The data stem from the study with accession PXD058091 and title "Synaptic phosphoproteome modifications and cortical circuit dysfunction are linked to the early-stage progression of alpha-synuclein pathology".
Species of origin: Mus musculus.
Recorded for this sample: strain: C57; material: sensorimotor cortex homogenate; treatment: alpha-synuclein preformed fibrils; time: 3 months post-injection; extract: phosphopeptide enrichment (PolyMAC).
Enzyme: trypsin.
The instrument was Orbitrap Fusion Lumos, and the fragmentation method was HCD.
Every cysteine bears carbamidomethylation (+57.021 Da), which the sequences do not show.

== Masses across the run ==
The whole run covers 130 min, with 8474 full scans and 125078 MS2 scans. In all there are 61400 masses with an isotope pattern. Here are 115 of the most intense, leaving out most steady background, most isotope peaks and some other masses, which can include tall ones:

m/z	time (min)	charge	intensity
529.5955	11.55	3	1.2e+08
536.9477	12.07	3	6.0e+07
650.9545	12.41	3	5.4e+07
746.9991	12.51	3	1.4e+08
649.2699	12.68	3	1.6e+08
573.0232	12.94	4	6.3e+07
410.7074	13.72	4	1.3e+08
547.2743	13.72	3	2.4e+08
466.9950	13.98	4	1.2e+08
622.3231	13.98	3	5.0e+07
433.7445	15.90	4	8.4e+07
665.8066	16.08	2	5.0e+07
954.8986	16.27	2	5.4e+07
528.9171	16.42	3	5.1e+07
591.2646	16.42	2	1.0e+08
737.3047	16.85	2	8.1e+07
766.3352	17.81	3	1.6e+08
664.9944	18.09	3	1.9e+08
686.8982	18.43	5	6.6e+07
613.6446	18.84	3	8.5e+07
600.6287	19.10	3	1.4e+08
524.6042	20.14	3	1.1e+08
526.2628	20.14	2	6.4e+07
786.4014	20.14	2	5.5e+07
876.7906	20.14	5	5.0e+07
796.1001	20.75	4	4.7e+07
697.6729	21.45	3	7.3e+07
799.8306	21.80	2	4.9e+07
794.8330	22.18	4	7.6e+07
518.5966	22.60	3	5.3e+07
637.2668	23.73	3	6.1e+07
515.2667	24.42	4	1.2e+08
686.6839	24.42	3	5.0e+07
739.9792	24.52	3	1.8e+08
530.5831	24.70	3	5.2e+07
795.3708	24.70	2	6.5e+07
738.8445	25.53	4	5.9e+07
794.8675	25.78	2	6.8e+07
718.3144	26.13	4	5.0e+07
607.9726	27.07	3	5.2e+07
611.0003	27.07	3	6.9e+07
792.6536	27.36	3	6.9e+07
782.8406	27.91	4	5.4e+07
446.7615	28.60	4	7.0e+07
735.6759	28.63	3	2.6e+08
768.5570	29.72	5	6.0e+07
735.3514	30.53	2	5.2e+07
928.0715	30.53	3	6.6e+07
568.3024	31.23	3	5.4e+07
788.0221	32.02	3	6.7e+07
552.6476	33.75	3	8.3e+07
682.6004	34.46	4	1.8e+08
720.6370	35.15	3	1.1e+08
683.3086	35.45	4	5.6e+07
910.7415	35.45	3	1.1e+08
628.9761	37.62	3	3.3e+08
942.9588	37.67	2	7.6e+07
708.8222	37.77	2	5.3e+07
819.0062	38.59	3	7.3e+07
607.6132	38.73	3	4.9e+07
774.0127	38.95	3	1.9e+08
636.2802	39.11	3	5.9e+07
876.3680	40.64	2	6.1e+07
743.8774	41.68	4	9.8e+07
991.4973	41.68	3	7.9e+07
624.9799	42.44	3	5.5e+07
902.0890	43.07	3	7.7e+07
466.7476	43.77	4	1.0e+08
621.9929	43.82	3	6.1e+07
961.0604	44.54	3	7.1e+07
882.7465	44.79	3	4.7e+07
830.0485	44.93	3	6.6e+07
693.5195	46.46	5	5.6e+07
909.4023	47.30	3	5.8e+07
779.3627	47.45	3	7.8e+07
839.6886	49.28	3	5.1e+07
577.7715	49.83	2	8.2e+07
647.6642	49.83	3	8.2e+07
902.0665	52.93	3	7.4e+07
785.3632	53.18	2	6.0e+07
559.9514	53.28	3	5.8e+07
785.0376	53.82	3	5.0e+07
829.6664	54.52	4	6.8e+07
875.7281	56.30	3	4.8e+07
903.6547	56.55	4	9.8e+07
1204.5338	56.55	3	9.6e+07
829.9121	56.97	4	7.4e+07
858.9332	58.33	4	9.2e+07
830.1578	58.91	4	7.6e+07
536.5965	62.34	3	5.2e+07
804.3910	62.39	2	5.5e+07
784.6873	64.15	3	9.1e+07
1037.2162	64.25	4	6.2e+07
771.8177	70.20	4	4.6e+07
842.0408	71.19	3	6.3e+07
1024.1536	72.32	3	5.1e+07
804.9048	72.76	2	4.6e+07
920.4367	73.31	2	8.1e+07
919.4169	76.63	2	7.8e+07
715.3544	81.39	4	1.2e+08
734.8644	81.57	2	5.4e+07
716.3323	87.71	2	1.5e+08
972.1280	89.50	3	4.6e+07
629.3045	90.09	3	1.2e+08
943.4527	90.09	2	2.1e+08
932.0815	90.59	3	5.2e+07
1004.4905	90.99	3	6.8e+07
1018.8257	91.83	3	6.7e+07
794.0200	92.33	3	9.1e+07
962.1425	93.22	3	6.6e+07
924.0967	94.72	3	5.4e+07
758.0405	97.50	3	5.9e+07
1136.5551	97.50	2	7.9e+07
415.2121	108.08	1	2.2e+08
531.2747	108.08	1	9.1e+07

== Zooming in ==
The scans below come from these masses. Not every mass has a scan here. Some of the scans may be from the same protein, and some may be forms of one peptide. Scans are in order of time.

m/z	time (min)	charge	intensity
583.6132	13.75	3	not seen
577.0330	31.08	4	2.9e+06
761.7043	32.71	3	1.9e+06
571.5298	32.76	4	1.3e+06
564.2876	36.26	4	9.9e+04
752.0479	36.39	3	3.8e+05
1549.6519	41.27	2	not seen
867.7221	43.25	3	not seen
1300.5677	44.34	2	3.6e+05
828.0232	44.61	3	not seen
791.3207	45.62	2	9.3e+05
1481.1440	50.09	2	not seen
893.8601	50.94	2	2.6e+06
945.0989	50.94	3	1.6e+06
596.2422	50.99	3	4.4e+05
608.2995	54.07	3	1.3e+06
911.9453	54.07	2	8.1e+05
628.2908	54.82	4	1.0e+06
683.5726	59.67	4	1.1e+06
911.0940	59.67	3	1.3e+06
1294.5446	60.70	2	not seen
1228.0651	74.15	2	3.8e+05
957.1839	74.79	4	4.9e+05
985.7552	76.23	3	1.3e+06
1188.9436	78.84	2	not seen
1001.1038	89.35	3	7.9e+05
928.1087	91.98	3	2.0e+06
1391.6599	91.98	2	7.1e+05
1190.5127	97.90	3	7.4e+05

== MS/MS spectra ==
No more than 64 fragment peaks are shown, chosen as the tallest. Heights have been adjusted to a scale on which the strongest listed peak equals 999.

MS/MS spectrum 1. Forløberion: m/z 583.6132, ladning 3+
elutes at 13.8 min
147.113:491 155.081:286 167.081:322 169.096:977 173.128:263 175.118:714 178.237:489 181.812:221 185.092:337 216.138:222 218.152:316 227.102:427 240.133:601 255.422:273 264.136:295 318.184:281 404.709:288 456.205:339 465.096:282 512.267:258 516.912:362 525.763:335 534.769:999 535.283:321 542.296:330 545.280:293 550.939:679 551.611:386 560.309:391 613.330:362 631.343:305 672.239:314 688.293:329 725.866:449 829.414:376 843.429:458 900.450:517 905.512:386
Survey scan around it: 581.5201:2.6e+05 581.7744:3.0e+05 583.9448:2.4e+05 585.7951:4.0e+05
Assigned peaks: no ion series assigned
Best hit: unidentified

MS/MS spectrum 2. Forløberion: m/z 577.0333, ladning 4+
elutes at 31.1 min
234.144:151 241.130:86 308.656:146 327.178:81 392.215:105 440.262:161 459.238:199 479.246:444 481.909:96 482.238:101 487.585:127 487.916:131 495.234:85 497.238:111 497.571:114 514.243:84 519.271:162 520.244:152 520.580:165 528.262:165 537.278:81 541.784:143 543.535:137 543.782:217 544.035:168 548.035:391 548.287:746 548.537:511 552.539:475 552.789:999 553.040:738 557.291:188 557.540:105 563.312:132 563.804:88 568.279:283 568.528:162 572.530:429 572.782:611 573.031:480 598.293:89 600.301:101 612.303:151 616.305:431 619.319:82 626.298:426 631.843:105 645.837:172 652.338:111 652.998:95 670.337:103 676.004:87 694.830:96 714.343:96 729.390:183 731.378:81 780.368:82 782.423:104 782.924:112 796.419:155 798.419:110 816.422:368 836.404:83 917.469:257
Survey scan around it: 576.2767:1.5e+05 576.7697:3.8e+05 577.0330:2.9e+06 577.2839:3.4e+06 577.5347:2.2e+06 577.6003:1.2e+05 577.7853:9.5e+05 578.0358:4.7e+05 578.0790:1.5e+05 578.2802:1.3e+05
Assigned peaks: 234.144 (y2), 392.215 (y4), 479.246 (y5), 616.305 (y6), 308.656 (y6++), 729.390 (y7), 816.422 (y8), 917.469 (y9), 459.238 (y9++), 519.271 (y14+++), 626.298 (b10++), 694.830 (b11++), 497.238 (b12+++), 598.293 (y6-H2O), 798.419 (y8-H2O), 241.130 (b2-NH3), 327.178 (b3-H3PO4), 440.262 (b4-H3PO4), 652.338 (b6-H3PO4), 495.234 (b8-H2O++), 645.837 (b11-H3PO4++), 796.419 (b14-H3PO4++), 836.404 (b14-H2O++), 552.539 (prec-H3PO4++++), 572.530 (prec-H2O++++), 572.782 (prec-NH3++++), 497.571 (b12+++ 13C), 552.789 (prec-H3PO4++++ 13C), 553.040 (prec-H3PO4++++ 13C2), 573.031 (prec-NH3++++ 13C)
Best hit: TRS(ph)LPDRTPFHTSLHSGTSK, toss-up or T(ph)RSLPDRTPFHTSLHSGTSK, long shot
From: Dematin (Dmtn, Q9WV69)

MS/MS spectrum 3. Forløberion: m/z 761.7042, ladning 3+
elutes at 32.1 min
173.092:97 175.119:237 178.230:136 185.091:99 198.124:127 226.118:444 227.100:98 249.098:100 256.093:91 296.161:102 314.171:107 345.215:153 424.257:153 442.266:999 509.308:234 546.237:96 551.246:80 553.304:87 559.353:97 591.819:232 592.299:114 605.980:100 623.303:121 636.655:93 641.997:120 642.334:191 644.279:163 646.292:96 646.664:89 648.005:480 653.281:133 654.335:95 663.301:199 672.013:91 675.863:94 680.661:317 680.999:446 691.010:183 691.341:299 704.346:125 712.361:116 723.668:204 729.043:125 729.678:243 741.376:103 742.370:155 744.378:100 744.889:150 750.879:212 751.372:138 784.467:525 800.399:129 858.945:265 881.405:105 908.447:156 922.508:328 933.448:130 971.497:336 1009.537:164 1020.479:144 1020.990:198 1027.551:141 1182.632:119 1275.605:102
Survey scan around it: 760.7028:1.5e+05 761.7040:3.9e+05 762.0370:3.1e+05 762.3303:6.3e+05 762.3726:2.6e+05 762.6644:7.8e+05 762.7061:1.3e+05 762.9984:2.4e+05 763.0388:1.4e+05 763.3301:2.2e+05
Assigned peaks: 345.215 (y3), 442.266 (y4), 1182.632 (y10), 591.819 (y10++), 1020.479 (y17++), 680.661 (y17+++), 704.346 (y18+++), 173.092 (b2), 551.246 (b10++), 424.257 (y4-H2O), 553.304 (y5-H2O), 675.863 (y12-H3PO4++), 858.945 (y15-H3PO4++), 971.497 (y17-H3PO4++), 226.118 (b3-H2O), 729.043 (prec-H3PO4+++), 296.161 (internal PPT), 741.376 (internal PMRQVE), 680.999 (y17+++ 13C)
Best hit: ATAPQTQHVS(ph)PMRQVEPPTK, very likely
From: Elongation factor 1-delta (Eef1d, P57776)

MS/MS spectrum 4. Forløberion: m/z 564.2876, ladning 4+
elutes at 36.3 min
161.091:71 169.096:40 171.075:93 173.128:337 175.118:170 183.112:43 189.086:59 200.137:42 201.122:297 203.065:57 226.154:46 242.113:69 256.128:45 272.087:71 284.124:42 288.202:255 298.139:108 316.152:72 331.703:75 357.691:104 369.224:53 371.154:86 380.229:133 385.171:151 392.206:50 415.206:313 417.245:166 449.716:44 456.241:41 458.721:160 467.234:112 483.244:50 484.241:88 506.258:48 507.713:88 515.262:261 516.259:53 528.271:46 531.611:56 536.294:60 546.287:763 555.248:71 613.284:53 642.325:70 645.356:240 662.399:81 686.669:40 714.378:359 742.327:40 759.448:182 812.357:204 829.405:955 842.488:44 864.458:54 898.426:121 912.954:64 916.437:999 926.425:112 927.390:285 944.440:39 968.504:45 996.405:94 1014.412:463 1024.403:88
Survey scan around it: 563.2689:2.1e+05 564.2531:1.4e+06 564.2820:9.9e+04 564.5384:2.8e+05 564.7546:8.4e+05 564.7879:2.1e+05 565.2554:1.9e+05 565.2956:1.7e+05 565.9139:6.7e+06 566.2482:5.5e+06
Assigned peaks: 175.118 (y1), 369.224 (y3), 662.399 (y6), 331.703 (y6++), 759.448 (y7), 380.229 (y7++), 912.954 (y15++), 189.086 (b2), 842.488 (y8-H2O), 171.075 (b2-H2O), 242.113 (b3-H2O), 161.091 (a2)
Best hit: STAAVSY(ph)TNYKKTPPPVPPR, long shot or STAAVSYTNY(ph)KKTPPPVPPR, long shot or STAAVSYTNYKKT(ph)PPPVPPR, long shot or STAAVS(ph)YTNYKKTPPPVPPR, long shot
From: Disks large-associated protein 2 (Dlgap2, Q8BJ42)

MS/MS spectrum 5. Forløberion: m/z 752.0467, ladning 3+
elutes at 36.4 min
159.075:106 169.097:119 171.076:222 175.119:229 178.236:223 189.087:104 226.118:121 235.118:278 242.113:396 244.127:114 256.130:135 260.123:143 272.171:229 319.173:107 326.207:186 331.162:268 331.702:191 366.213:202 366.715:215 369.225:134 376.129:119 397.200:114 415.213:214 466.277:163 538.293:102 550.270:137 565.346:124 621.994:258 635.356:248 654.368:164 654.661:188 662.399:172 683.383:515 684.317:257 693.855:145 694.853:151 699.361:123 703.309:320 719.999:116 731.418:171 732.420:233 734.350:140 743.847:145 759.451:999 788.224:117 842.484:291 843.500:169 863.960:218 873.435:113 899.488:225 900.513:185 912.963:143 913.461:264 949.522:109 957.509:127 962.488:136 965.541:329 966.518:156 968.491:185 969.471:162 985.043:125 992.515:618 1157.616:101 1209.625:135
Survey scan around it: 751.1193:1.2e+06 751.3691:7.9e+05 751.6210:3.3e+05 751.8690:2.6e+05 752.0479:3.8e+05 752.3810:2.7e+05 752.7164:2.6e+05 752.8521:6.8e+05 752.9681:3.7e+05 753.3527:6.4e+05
Assigned peaks: 175.119 (y1), 272.171 (y2), 369.225 (y3), 565.346 (y5), 662.399 (y6), 331.702 (y6++), 759.451 (y7), 912.963 (y15++), 962.488 (y16++), 189.087 (b2), 260.123 (b3), 331.162 (b4), 842.484 (y8-H3PO4), 863.960 (y15-H3PO4++), 171.076 (b2-H2O), 242.113 (b3-H2O), 699.361 (b13-H3PO4++), 376.129 (internal T(ph)PP), 913.461 (y15++ 13C)
Best hit: STAAVSYTNYKKT(ph)PPPVPPR, very likely
From: Disks large-associated protein 2 (Dlgap2, Q8BJ42)

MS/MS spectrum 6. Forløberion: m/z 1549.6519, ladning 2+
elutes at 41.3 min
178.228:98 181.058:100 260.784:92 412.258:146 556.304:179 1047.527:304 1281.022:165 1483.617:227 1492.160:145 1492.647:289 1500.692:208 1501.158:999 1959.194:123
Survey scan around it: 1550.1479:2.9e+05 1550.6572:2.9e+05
Assigned peaks: 412.258 (y4), 556.304 (y6), 1047.527 (y10)
Best hit: KVVDYSQFQES(ph)DDADEDYGRDSGPPAK, long shot or KVVDYS(ph)QFQESDDADEDYGRDSGPPAK, long shot or KVVDY(ph)SQFQESDDADEDYGRDSGPPAK, long shot
From: Nuclear ubiquitous casein and cyclin-dependent kinase substrate 1 (Nucks1, Q80XU3), if the peptide is right

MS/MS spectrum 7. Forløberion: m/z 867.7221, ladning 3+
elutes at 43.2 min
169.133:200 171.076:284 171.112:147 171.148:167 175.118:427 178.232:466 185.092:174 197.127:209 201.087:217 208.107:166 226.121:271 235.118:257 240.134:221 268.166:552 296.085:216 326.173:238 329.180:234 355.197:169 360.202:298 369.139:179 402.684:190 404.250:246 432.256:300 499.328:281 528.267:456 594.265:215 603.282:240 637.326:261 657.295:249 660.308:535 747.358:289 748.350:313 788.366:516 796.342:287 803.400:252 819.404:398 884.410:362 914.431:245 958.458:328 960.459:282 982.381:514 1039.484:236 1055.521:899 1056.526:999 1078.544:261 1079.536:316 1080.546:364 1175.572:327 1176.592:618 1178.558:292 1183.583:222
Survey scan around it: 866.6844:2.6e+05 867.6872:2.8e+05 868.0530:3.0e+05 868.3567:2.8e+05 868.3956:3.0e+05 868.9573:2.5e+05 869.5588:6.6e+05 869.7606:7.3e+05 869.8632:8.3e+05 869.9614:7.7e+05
Assigned peaks: 175.118 (y1), 360.202 (y3), 660.308 (y6), 788.366 (y7), 958.458 (y9), 1055.521 (y10), 528.267 (y10++), 329.180 (b3), 884.410 (y8-NH3), 268.166 (internal PGL), 355.197 (internal SPGL), 1056.526 (y10 13C)
Best hit: LQSTEFS(ph)PSGSEAGSPGLQNGEGQR with an M+1 precursor, toss-up or LQSTEFSPSGSEAGS(ph)PGLQNGEGQR with an M+1 precursor, long shot or LQST(ph)EFSPSGSEAGSPGLQNGEGQR with an M+1 precursor, long shot
From: Dematin (Dmtn, Q9WV69), if the peptide is right

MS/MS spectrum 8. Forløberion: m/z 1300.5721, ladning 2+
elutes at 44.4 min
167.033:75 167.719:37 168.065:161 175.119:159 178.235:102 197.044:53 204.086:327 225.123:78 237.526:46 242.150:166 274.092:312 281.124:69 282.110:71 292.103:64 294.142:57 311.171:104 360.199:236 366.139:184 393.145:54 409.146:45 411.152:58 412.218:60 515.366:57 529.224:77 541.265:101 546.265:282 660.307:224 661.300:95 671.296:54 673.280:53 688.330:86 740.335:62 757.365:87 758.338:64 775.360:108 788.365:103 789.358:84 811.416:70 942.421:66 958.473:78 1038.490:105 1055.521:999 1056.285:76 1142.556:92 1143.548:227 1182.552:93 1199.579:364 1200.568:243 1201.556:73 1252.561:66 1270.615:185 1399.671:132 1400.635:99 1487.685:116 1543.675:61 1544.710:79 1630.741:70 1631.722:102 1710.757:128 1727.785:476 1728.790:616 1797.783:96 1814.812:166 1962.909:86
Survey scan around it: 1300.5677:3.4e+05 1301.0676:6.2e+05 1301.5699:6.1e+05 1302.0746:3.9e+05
Assigned peaks: 175.119 (y1), 360.199 (y3), 546.265 (y5), 660.307 (y6), 788.365 (y7), 958.473 (y9), 1055.521 (y10), 1142.556 (y11), 1199.579 (y12), 1270.615 (y13), 1630.741 (y17), 1727.785 (y18), 1814.812 (y19), 242.150 (b2), 409.146 (b3), 1038.490 (y10-NH3), 1182.552 (y12-NH3), 1710.757 (y18-NH3), 225.123 (b2-NH3), 311.171 (b3-H3PO4), 412.218 (b4-H3PO4), 541.265 (b5-H3PO4), 688.330 (b6-H3PO4), 775.360 (b7-H3PO4), 529.224 (internal PSGSEA), 1728.790 (y18 13C)
Best hit: LQS(ph)TEFSPSGSEAGSPGLQNGEGQR, very likely or LQST(ph)EFSPSGSEAGSPGLQNGEGQR, long shot
From: Dematin (Dmtn, Q9WV69)

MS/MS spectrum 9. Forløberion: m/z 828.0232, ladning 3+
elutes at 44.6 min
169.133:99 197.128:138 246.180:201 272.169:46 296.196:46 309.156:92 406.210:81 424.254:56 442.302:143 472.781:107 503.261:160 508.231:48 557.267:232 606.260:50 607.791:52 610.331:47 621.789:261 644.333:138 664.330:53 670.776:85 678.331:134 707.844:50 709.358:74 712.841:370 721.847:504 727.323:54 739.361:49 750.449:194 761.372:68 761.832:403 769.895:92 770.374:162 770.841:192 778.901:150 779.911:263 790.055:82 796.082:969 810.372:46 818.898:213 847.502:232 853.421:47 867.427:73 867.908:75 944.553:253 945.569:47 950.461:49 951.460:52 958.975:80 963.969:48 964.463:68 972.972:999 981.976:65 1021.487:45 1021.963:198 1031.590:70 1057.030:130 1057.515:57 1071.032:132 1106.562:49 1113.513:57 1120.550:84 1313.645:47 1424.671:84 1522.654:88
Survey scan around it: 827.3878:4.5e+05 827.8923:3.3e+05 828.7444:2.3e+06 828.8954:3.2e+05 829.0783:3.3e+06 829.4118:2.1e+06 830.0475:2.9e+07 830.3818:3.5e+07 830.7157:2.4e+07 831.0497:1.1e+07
Assigned peaks: 750.449 (y7), 847.502 (y8), 424.254 (y8++), 944.553 (y9), 472.781 (y9++)
Best hit: RGCCY(ph)SGSLQECPPGPPAPRR, long shot or RGCCYSGS(ph)LQECPPGPPAPRR, long shot or RGCCYS(ph)GSLQECPPGPPAPRR, long shot
From: Transcription factor SOX-10 (Sox10, O88418), if the peptide is right

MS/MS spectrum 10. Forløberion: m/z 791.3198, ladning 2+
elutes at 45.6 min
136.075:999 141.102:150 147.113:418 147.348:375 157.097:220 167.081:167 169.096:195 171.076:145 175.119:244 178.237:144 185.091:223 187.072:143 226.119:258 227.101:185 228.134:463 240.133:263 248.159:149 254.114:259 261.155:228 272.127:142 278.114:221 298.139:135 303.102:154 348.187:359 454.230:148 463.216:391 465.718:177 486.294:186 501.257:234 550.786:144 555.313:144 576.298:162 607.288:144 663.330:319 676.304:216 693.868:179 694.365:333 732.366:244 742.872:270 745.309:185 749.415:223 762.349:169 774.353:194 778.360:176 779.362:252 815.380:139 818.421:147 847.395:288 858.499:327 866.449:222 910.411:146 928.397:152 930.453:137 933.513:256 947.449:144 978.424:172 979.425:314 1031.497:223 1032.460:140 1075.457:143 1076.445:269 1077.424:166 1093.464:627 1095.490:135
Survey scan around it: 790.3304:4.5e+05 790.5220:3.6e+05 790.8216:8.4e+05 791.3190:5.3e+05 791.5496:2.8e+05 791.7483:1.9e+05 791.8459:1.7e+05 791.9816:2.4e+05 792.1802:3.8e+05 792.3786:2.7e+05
Assigned peaks: 147.113 (y1), 261.155 (y2), 348.187 (y3), 463.216 (y4), 576.298 (y5), 663.330 (y6), 778.360 (y7), 228.134 (b3), 978.424 (y9-H3PO4), 136.075 (immonium Y), 779.362 (y7 13C), 979.425 (y9-H3PO4 13C)
Best hit: GGLYNS(ph)MDSLDSNK with an M+1 precursor, very likely
From: Disks large-associated protein 2 (Dlgap2, Q8BJ42)

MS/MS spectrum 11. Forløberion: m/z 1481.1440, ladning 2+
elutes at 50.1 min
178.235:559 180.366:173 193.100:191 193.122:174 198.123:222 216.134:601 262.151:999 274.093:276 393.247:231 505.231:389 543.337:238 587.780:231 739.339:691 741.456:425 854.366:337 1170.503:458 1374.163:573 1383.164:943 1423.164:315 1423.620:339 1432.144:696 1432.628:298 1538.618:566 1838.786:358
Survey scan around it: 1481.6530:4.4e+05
Assigned peaks: no ion series assigned
Best hit: unidentified

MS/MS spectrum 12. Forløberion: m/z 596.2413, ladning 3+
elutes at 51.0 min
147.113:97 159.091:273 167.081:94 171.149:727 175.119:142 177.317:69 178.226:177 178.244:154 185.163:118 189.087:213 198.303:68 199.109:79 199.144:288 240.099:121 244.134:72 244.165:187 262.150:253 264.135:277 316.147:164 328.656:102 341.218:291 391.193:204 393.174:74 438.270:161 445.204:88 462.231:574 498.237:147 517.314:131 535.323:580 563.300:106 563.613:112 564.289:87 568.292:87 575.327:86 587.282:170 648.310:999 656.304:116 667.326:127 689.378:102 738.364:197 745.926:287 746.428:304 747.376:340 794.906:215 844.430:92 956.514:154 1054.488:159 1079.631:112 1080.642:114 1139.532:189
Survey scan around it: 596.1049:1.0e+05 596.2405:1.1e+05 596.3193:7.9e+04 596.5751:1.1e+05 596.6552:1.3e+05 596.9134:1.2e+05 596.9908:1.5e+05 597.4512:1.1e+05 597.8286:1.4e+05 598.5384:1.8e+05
Assigned peaks: 175.119 (y1), 262.150 (y2), 391.193 (y3), 462.231 (y4), 648.310 (y5), 747.376 (y6), 189.087 (b2), 445.204 (y4-NH3), 316.147 (y5-NH3++), 1139.532 (y10-H3PO4), 667.326 (y12-H3PO4++), 159.091 (immonium W)
Best hit: STS(ph)PPPS(ph)PEVWAESR, very likely
From: Dematin (Dmtn, Q9WV69)

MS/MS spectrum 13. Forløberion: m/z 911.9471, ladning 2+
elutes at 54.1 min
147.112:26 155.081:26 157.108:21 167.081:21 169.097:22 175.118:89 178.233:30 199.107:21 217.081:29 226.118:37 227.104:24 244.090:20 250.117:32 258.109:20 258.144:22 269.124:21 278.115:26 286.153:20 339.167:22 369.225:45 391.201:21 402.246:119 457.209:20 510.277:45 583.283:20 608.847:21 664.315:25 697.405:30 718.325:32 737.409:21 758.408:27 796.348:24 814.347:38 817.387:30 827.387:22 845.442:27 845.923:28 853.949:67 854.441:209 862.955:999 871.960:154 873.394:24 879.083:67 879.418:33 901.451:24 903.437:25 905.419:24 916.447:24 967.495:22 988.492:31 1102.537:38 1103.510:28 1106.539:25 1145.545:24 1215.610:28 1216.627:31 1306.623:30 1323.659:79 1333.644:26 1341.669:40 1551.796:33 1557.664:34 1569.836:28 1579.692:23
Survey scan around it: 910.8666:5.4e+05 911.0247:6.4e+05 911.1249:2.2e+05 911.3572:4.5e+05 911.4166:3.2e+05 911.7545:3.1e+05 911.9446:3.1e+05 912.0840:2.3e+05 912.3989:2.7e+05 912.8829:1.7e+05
Assigned peaks: 175.118 (y1), 402.246 (y3), 758.408 (y6), 988.492 (y8), 1102.537 (y9), 1215.610 (y10), 1306.623 (b11), 157.108 (y1-H2O), 286.153 (y2-NH3), 1341.669 (y12-H3PO4), 510.277 (b5-H3PO4), 737.409 (b7-H3PO4), 817.387 (b7-H2O), 967.495 (b9-H3PO4), 1323.659 (b12-H3PO4), 862.955 (prec-H3PO4++), 903.437 (prec-NH3++), 244.090 (internal QD)
Best hit: RNLGS(ph)INTELQDVQR, near certain
From: Vesicle-trafficking protein SEC22b (Sec22b, O08547)

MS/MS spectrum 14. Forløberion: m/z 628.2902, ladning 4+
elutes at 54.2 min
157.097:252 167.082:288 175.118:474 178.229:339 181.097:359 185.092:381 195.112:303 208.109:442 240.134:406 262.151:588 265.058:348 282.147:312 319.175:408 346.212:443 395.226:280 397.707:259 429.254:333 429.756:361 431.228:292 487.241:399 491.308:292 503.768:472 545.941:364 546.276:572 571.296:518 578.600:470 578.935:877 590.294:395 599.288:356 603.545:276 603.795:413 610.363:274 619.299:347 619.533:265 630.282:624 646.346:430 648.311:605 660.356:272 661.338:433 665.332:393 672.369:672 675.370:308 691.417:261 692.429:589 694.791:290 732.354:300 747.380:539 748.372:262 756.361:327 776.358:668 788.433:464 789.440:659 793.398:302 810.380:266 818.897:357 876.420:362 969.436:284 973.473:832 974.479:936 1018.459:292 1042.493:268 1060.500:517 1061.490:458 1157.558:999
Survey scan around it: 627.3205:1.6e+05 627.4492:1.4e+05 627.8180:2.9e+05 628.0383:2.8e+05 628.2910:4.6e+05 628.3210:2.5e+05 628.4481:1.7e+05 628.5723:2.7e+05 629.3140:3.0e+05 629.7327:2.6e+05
Assigned peaks: 175.118 (y1), 262.151 (y2), 648.311 (y5), 747.380 (y6), 876.420 (y7), 973.473 (y8), 487.241 (y8++), 1060.500 (y9), 1157.558 (y10), 1042.493 (y9-H2O), 619.299 (y11-NH3++), 282.147 (internal SPP), 974.479 (y8 13C)
Best hit: ECSLS(ph)PKSTSPPPSPEVWAESR with an M+2 precursor, toss-up or ECSLSPKSTS(ph)PPPSPEVWAESR with an M+2 precursor, long shot or ECS(ph)LSPKSTSPPPSPEVWAESR with an M+2 precursor, long shot or ECSLSPKS(ph)TSPPPSPEVWAESR with an M+2 precursor, long shot
From: Dematin (Dmtn, Q9WV69)

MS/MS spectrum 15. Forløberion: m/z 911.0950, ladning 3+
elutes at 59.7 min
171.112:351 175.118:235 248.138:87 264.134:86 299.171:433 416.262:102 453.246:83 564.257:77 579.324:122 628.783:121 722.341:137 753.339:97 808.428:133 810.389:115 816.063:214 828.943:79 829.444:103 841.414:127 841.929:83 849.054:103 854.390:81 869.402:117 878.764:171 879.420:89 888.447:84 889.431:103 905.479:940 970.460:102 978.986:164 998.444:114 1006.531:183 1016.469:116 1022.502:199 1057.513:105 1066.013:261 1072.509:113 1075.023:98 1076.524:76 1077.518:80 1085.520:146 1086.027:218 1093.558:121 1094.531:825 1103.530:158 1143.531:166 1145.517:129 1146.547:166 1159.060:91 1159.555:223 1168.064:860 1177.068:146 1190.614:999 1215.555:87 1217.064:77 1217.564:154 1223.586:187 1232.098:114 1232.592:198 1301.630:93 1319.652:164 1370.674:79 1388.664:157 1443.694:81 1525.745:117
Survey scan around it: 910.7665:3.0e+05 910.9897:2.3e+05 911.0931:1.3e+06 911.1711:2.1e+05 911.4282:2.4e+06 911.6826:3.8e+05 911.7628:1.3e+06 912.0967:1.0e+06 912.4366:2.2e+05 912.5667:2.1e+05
Assigned peaks: 175.118 (y1), 416.262 (y4), 579.324 (y5), 808.428 (y7), 905.479 (y8), 453.246 (y8++), 1006.531 (y9), 1093.558 (y10), 1190.614 (y11), 1319.652 (y12), 1143.531 (y20++), 1217.064 (y21++), 854.390 (y22+++), 171.112 (b2), 299.171 (b3), 888.447 (y8-NH3), 1076.524 (y10-NH3), 1301.630 (y12-H2O), 1388.664 (y13-H3PO4), 1525.745 (y14-H3PO4), 841.414 (y15-H3PO4++), 978.986 (y17-H3PO4++), 1022.502 (y18-H3PO4++), 1066.013 (y19-H3PO4++), 1094.531 (y20-H3PO4++), 1168.064 (y21-H3PO4++), 1232.098 (y22-H3PO4++), 1443.694 (b13-H3PO4), 722.341 (b13-H3PO4++), 1077.518 (y10-NH3 13C), 1217.564 (y21++ 13C), 1232.592 (y22-H3PO4++ 13C)
Best hit: GLQFGSSFQRHS(ph)EPSTPTQYGALR, near certain
From: Disks large-associated protein 2 (Dlgap2, Q8BJ42)

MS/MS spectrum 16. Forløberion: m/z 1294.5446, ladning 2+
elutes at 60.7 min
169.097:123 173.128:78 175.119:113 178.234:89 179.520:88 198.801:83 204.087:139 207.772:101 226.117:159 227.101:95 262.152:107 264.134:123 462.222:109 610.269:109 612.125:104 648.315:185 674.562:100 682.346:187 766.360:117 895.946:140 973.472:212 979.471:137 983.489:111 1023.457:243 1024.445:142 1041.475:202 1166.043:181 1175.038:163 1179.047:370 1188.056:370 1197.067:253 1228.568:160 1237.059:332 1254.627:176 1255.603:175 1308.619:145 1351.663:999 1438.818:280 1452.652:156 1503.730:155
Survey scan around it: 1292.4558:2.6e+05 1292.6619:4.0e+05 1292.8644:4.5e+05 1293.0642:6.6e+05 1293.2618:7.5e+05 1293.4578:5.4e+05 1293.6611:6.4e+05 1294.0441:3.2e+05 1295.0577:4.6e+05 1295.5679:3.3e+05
Assigned peaks: 175.119 (y1), 262.152 (y2), 462.222 (y4), 648.315 (y5), 973.472 (y8), 1254.627 (y11), 1351.663 (y12)
Best hit: ECSLS(ph)PKSTS(ph)PPPSPEVWAESR, long shot or ECS(ph)LSPKSTS(ph)PPPSPEVWAESR, long shot or ECSLSPKS(ph)TS(ph)PPPSPEVWAESR, long shot or ECSLS(ph)PKS(ph)TSPPPSPEVWAESR, long shot
From: Dematin (Dmtn, Q9WV69), if the peptide is right

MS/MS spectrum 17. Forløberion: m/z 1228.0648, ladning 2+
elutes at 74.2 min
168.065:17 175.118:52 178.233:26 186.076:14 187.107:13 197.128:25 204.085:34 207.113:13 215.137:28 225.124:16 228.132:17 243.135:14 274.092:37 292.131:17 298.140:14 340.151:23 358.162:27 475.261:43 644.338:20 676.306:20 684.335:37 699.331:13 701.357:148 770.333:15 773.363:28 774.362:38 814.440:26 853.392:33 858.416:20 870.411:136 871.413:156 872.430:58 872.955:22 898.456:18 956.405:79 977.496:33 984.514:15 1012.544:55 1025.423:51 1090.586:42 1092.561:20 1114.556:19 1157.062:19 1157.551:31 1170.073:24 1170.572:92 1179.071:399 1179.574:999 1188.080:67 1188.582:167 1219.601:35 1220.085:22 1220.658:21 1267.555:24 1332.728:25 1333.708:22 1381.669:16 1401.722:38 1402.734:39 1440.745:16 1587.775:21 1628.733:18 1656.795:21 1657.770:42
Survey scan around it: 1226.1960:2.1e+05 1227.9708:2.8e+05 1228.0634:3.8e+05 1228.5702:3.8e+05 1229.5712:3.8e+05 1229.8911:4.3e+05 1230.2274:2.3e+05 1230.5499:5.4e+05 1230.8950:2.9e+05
Assigned peaks: 175.118 (y1), 475.261 (y4), 701.357 (y6), 814.440 (y7), 977.496 (y8), 1090.586 (y9), 956.405 (b9), 684.335 (y6-NH3), 1401.722 (y12-H3PO4), 1025.423 (b10-H3PO4), 1267.555 (b12-H3PO4), 1656.795 (b15-H3PO4), 1179.071 (prec-H3PO4++), 298.140 (internal PEA), 1179.574 (prec-H3PO4++ 13C), 1402.734 (y12-H3PO4 13C)
Best hit: (pyro)-QNSATERADS(ph)IEIYIPEAQTR, very likely
From: Disks large-associated protein 2 (Dlgap2, Q8BJ42)

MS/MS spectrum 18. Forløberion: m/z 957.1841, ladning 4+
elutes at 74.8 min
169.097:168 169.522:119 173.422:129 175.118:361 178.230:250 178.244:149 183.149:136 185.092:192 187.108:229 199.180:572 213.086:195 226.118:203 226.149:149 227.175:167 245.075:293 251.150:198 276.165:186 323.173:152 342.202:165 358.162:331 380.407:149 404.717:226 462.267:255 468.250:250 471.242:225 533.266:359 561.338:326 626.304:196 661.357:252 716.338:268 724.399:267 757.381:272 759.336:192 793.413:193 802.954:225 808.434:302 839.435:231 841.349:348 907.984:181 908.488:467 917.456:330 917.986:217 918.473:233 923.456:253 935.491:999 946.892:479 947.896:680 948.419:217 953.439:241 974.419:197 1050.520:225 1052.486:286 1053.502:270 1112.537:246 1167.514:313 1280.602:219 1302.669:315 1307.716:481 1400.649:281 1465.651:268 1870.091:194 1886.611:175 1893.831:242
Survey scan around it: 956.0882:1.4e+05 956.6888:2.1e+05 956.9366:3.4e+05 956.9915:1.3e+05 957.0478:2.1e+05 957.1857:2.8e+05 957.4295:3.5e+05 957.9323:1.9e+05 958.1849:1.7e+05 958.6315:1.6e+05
Assigned peaks: 175.118 (y1), 276.165 (y2), 533.266 (y4), 661.357 (y5), 808.434 (y6), 404.717 (y6++), 923.456 (y7), 1052.486 (y8), 1167.514 (y9), 227.175 (b2), 342.202 (b3), 471.242 (b4), 946.892 (y16-H3PO4++), 908.488 (b15-H2O++), 1050.520 (b18-NH3++), 199.180 (a2), 358.162 (internal LDE)
Best hit: ILDEIEEHSIKIYHLPDAES(ph)DEDEDFKEQTR with an M+2 precursor, likely or ILDEIEEHS(ph)IKIYHLPDAESDEDEDFKEQTR with an M+2 precursor, long shot
From: Septin-2 (Septin2, P42208)

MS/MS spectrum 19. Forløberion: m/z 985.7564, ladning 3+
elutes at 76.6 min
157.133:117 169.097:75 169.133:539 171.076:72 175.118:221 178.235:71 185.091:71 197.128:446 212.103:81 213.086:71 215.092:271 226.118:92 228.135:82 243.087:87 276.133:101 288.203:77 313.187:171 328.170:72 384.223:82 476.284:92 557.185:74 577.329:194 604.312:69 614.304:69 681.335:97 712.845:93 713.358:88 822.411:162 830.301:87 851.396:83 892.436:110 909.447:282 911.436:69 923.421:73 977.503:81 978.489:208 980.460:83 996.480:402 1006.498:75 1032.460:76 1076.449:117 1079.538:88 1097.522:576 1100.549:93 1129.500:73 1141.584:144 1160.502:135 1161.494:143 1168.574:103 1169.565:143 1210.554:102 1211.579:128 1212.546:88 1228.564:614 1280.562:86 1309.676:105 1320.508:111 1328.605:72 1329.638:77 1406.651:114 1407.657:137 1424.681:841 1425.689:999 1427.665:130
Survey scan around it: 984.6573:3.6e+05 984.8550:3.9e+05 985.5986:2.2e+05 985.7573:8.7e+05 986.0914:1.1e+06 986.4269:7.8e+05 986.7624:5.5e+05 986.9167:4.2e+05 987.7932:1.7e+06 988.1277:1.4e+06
Assigned peaks: 175.118 (y1), 288.203 (y2), 476.284 (y4), 577.329 (y5), 822.411 (y7), 909.447 (y8), 996.480 (y9), 1097.522 (y10), 1228.564 (y11), 1424.681 (y13), 712.845 (y13++), 313.187 (b3), 384.223 (b4), 604.312 (b6), 1210.554 (y11-H2O), 1407.657 (y13-NH3), 1320.508 (b12-H3PO4), 157.133 (a2), 169.133 (internal PV-CO), 197.128 (internal PV), 328.170 (internal PVM), 1425.689 (y13 13C)
Best hit: AIQAGYS(ph)QDDECIPVMTSSNMTSTIR, near certain
From: Disks large-associated protein 2 (Dlgap2, Q8BJ42)

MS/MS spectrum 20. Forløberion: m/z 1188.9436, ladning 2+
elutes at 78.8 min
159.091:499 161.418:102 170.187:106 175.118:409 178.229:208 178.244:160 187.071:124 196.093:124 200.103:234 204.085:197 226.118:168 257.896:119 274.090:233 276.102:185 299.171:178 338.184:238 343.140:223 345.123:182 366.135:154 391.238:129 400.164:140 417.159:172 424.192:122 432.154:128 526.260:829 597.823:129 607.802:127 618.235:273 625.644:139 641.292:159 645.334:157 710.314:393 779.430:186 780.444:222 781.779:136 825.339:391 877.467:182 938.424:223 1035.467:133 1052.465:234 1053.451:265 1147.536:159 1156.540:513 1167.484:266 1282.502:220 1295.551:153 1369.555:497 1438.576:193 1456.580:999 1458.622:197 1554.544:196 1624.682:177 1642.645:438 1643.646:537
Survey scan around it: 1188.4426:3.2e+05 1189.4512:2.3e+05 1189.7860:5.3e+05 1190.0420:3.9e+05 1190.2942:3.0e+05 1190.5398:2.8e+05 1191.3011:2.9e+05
Assigned peaks: 175.118 (y1), 338.184 (y2), 526.260 (y4), 641.292 (y5), 1554.544 (y13), 276.102 (b3), 710.314 (y6-H3PO4), 825.339 (y7-H3PO4), 938.424 (y8-H3PO4), 1052.465 (y9-H3PO4), 1167.484 (y10-H3PO4), 1282.502 (y11-H3PO4), 1369.555 (y12-H3PO4), 1456.580 (y13-H3PO4), 1642.645 (y14-H3PO4), 345.123 (b4-H2O), 432.154 (b5-H2O), 618.235 (b6-H2O), 159.091 (immonium W), 1643.646 (y14-H3PO4 13C)
Best hit: SGMSSWWSSDDNLDS(ph)DSTYR with an M+1 precursor, very likely
From: Disks large-associated protein 2 (Dlgap2, Q8BJ42)

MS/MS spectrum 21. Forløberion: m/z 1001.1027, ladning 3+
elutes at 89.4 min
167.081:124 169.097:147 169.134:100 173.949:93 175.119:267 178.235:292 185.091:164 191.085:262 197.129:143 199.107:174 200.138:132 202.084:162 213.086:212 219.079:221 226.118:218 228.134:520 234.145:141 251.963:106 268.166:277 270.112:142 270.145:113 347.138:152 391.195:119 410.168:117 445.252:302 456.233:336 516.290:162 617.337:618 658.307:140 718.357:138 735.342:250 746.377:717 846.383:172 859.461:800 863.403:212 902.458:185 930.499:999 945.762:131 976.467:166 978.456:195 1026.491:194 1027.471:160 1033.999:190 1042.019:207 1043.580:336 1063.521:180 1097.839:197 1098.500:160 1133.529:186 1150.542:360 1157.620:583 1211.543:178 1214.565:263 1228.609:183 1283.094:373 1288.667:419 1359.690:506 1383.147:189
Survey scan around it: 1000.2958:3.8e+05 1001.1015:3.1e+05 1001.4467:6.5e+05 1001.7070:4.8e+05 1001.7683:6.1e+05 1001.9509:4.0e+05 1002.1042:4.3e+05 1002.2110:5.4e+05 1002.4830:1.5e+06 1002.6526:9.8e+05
Assigned peaks: 175.119 (y1), 445.252 (y4), 516.290 (y5), 617.337 (y6), 746.377 (y7), 859.461 (y8), 930.499 (y9), 1043.580 (y10), 1157.620 (y11), 1288.667 (y12), 1359.690 (y13), 902.458 (y17++), 228.134 (b3), 391.195 (b4), 200.138 (a3), 202.084 (internal SN)
Best hit: GGLYNS(ph)MDS(ph)LDSNKAMNLALETAAAQR, likely or GGLYNS(ph)MDSLDS(ph)NKAMNLALETAAAQR, long shot or GGLYNSMDS(ph)LDS(ph)NKAMNLALETAAAQR, long shot
From: Disks large-associated protein 2 (Dlgap2, Q8BJ42)

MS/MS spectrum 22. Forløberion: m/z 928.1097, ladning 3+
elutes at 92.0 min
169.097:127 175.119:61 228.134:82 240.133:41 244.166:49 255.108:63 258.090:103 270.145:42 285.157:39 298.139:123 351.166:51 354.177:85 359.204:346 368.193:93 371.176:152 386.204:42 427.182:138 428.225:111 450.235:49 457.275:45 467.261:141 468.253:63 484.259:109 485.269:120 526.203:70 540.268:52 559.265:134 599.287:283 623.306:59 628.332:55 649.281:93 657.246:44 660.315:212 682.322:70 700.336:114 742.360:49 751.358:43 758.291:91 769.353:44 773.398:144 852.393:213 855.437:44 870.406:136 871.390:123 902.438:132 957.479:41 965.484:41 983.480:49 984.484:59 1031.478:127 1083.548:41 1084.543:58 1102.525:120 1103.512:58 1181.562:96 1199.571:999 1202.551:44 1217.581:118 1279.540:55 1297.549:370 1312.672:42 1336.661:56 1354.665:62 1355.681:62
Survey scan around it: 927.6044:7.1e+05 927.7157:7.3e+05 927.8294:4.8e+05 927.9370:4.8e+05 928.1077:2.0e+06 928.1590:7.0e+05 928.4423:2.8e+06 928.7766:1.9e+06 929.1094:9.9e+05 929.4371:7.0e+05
Assigned peaks: 175.119 (y1), 359.204 (y3), 526.203 (y4), 657.246 (y5), 758.291 (y6), 871.390 (y7), 1297.549 (y11), 649.281 (y11++), 852.393 (y23+++), 228.134 (b2), 285.157 (b3), 386.204 (b4), 485.269 (b5), 742.360 (b7), 855.437 (b8), 1083.548 (b10), 428.225 (y4-H3PO4), 559.265 (y5-H3PO4), 660.315 (y6-H3PO4), 773.398 (y7-H3PO4), 427.182 (y7-H2O++), 902.438 (y8-H3PO4), 1031.478 (y9-H3PO4), 1102.525 (y10-H3PO4), 1199.571 (y11-H3PO4), 1279.540 (y11-H2O), 1312.672 (y12-H3PO4), 368.193 (b4-H2O), 467.261 (b5-H2O), 468.253 (b5-NH3), 1354.665 (b13-H2O), 457.275 (a5), 169.097 (internal PA), 258.090 (internal PC), 298.139 (internal PAE), 371.176 (internal PCL), 484.259 (internal PCLL), 540.268 (internal PAEEL), 599.287 (internal PCLLD), 700.336 (internal PCLLDT)
Best hit: LNGTVPCLLDTSTIPAEELTMS(ph)PSR, near certain
From: STE20-related kinase adapter protein alpha (Strada, Q3UUJ4)

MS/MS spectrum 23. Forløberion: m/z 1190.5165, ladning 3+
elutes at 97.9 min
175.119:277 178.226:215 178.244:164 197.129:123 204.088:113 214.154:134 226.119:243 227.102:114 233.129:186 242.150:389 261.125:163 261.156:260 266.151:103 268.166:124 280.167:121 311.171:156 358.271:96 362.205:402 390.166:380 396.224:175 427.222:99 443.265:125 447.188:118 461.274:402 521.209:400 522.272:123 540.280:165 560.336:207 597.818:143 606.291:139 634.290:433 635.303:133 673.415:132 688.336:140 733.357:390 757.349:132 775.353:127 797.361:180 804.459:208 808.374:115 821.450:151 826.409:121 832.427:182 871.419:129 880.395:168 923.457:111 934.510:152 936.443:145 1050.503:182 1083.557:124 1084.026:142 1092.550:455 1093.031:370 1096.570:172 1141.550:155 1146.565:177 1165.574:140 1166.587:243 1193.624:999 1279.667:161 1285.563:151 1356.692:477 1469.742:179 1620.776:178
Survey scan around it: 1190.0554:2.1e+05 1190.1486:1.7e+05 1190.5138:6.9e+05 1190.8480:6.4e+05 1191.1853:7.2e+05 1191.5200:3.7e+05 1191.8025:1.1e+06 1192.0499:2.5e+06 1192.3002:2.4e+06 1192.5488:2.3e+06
Assigned peaks: 261.156 (y2), 362.205 (y3), 461.274 (y4), 560.336 (y5), 673.415 (y6), 804.459 (y7), 1096.570 (y9), 1193.624 (y10), 1356.692 (y11), 1469.742 (y12), 242.150 (b2), 443.265 (y4-H2O), 540.280 (y9-NH3++), 311.171 (b3-H3PO4), 688.336 (b6-H3PO4), 775.353 (b7-H3PO4), 214.154 (a2), 268.166 (internal PGL), 390.166 (internal PYE), 396.224 (internal PGLQ), 521.209 (internal PYEM), 634.290 (internal PYEML), 733.357 (internal PYEMLV)
Best hit: LQS(ph)TEFSPS(ph)GSEAGS(ph)PGLQIYPYEMLVVTNK, long shot or LQSTEFS(ph)PSGS(ph)EAGS(ph)PGLQIYPYEMLVVTNK, long shot or LQSTEFS(ph)PS(ph)GSEAGS(ph)PGLQIYPYEMLVVTNK, long shot or LQS(ph)TEFSPSGS(ph)EAGS(ph)PGLQIYPYEMLVVTNK, long shot
From: a variant or close relative of Dematin (Dmtn, Q9WV69), if the peptide is right

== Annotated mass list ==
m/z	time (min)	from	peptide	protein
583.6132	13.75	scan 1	not assigned	-
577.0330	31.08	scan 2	TRS(ph)LPDRTPFHTSLHSGTSK (site uncertain)	Dmtn
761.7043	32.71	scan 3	ATAPQTQHVS(ph)PMRQVEPPTK	Eef1d
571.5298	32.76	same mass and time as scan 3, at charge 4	ATAPQTQHVS(ph)PMRQVEPPTK	Eef1d
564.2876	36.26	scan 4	STAAVSY(ph)TNYKKTPPPVPPR (site uncertain)	Dlgap2
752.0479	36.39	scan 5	STAAVSYTNYKKT(ph)PPPVPPR	Dlgap2
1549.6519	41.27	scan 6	KVVDYSQFQES(ph)DDADEDYGRDSGPPAK (only a guess)	Nucks1, if the peptide is right
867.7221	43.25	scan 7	LQSTEFS(ph)PSGSEAGSPGLQNGEGQR with an M+1 precursor (only a guess)	Dmtn, if the peptide is right
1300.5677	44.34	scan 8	LQS(ph)TEFSPSGSEAGSPGLQNGEGQR (site uncertain)	Dmtn
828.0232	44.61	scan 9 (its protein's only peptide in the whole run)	RGCCY(ph)SGSLQECPPGPPAPRR (only a guess)	Sox10, if the peptide is right (rests on one peptide)
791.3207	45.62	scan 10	GGLYNS(ph)MDSLDSNK with an M+1 precursor	Dlgap2
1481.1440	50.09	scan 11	not assigned	-
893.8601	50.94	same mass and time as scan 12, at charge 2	STS(ph)PPPS(ph)PEVWAESR	Dmtn
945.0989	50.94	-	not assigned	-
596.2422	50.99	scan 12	STS(ph)PPPS(ph)PEVWAESR	Dmtn
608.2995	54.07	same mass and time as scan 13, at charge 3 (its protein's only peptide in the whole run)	RNLGS(ph)INTELQDVQR	Sec22b (rests on one peptide)
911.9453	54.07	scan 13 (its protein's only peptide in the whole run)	RNLGS(ph)INTELQDVQR	Sec22b (rests on one peptide)
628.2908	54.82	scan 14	ECSLS(ph)PKSTSPPPSPEVWAESR with an M+2 precursor (site uncertain)	Dmtn
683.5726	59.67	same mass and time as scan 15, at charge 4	GLQFGSSFQRHS(ph)EPSTPTQYGALR	Dlgap2
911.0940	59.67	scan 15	GLQFGSSFQRHS(ph)EPSTPTQYGALR	Dlgap2
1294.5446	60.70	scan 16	ECSLS(ph)PKSTS(ph)PPPSPEVWAESR (only a guess)	Dmtn, if the peptide is right
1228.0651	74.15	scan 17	(pyro)-QNSATERADS(ph)IEIYIPEAQTR	Dlgap2
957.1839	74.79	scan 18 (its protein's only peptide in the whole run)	ILDEIEEHSIKIYHLPDAES(ph)DEDEDFKEQTR with an M+2 precursor (site uncertain)	Septin2 (rests on one peptide)
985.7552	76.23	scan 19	AIQAGYS(ph)QDDECIPVMTSSNMTSTIR	Dlgap2
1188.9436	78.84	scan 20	SGMSSWWSSDDNLDS(ph)DSTYR with an M+1 precursor	Dlgap2
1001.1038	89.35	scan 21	GGLYNS(ph)MDS(ph)LDSNKAMNLALETAAAQR (site uncertain)	Dlgap2
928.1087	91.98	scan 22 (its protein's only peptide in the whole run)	LNGTVPCLLDTSTIPAEELTMS(ph)PSR	Strada (rests on one peptide)
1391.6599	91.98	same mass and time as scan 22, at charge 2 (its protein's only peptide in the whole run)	LNGTVPCLLDTSTIPAEELTMS(ph)PSR	Strada (rests on one peptide)
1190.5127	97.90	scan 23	LQS(ph)TEFSPS(ph)GSEAGS(ph)PGLQIYPYEMLVVTNK (only a guess)	a variant or close relative of Dmtn, if the peptide is right

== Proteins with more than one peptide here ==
- Scans 2, 8, 12 and 14: 4 peptides of Dematin (Dmtn, Q9WV69). These scans cover residues 83-104, 267-286 and 301-325 of its 405 residues. Scans 7, 16 and 23 may belong here too.
- Scans 4, 5, 10, 15, 17, 19, 20 and 21: 7 peptides of Disks large-associated protein 2 (Dlgap2, Q8BJ42). These scans cover residues 294-313, 578-623, 662-688, 800-823 and 1038-1058 of its 1059 residues.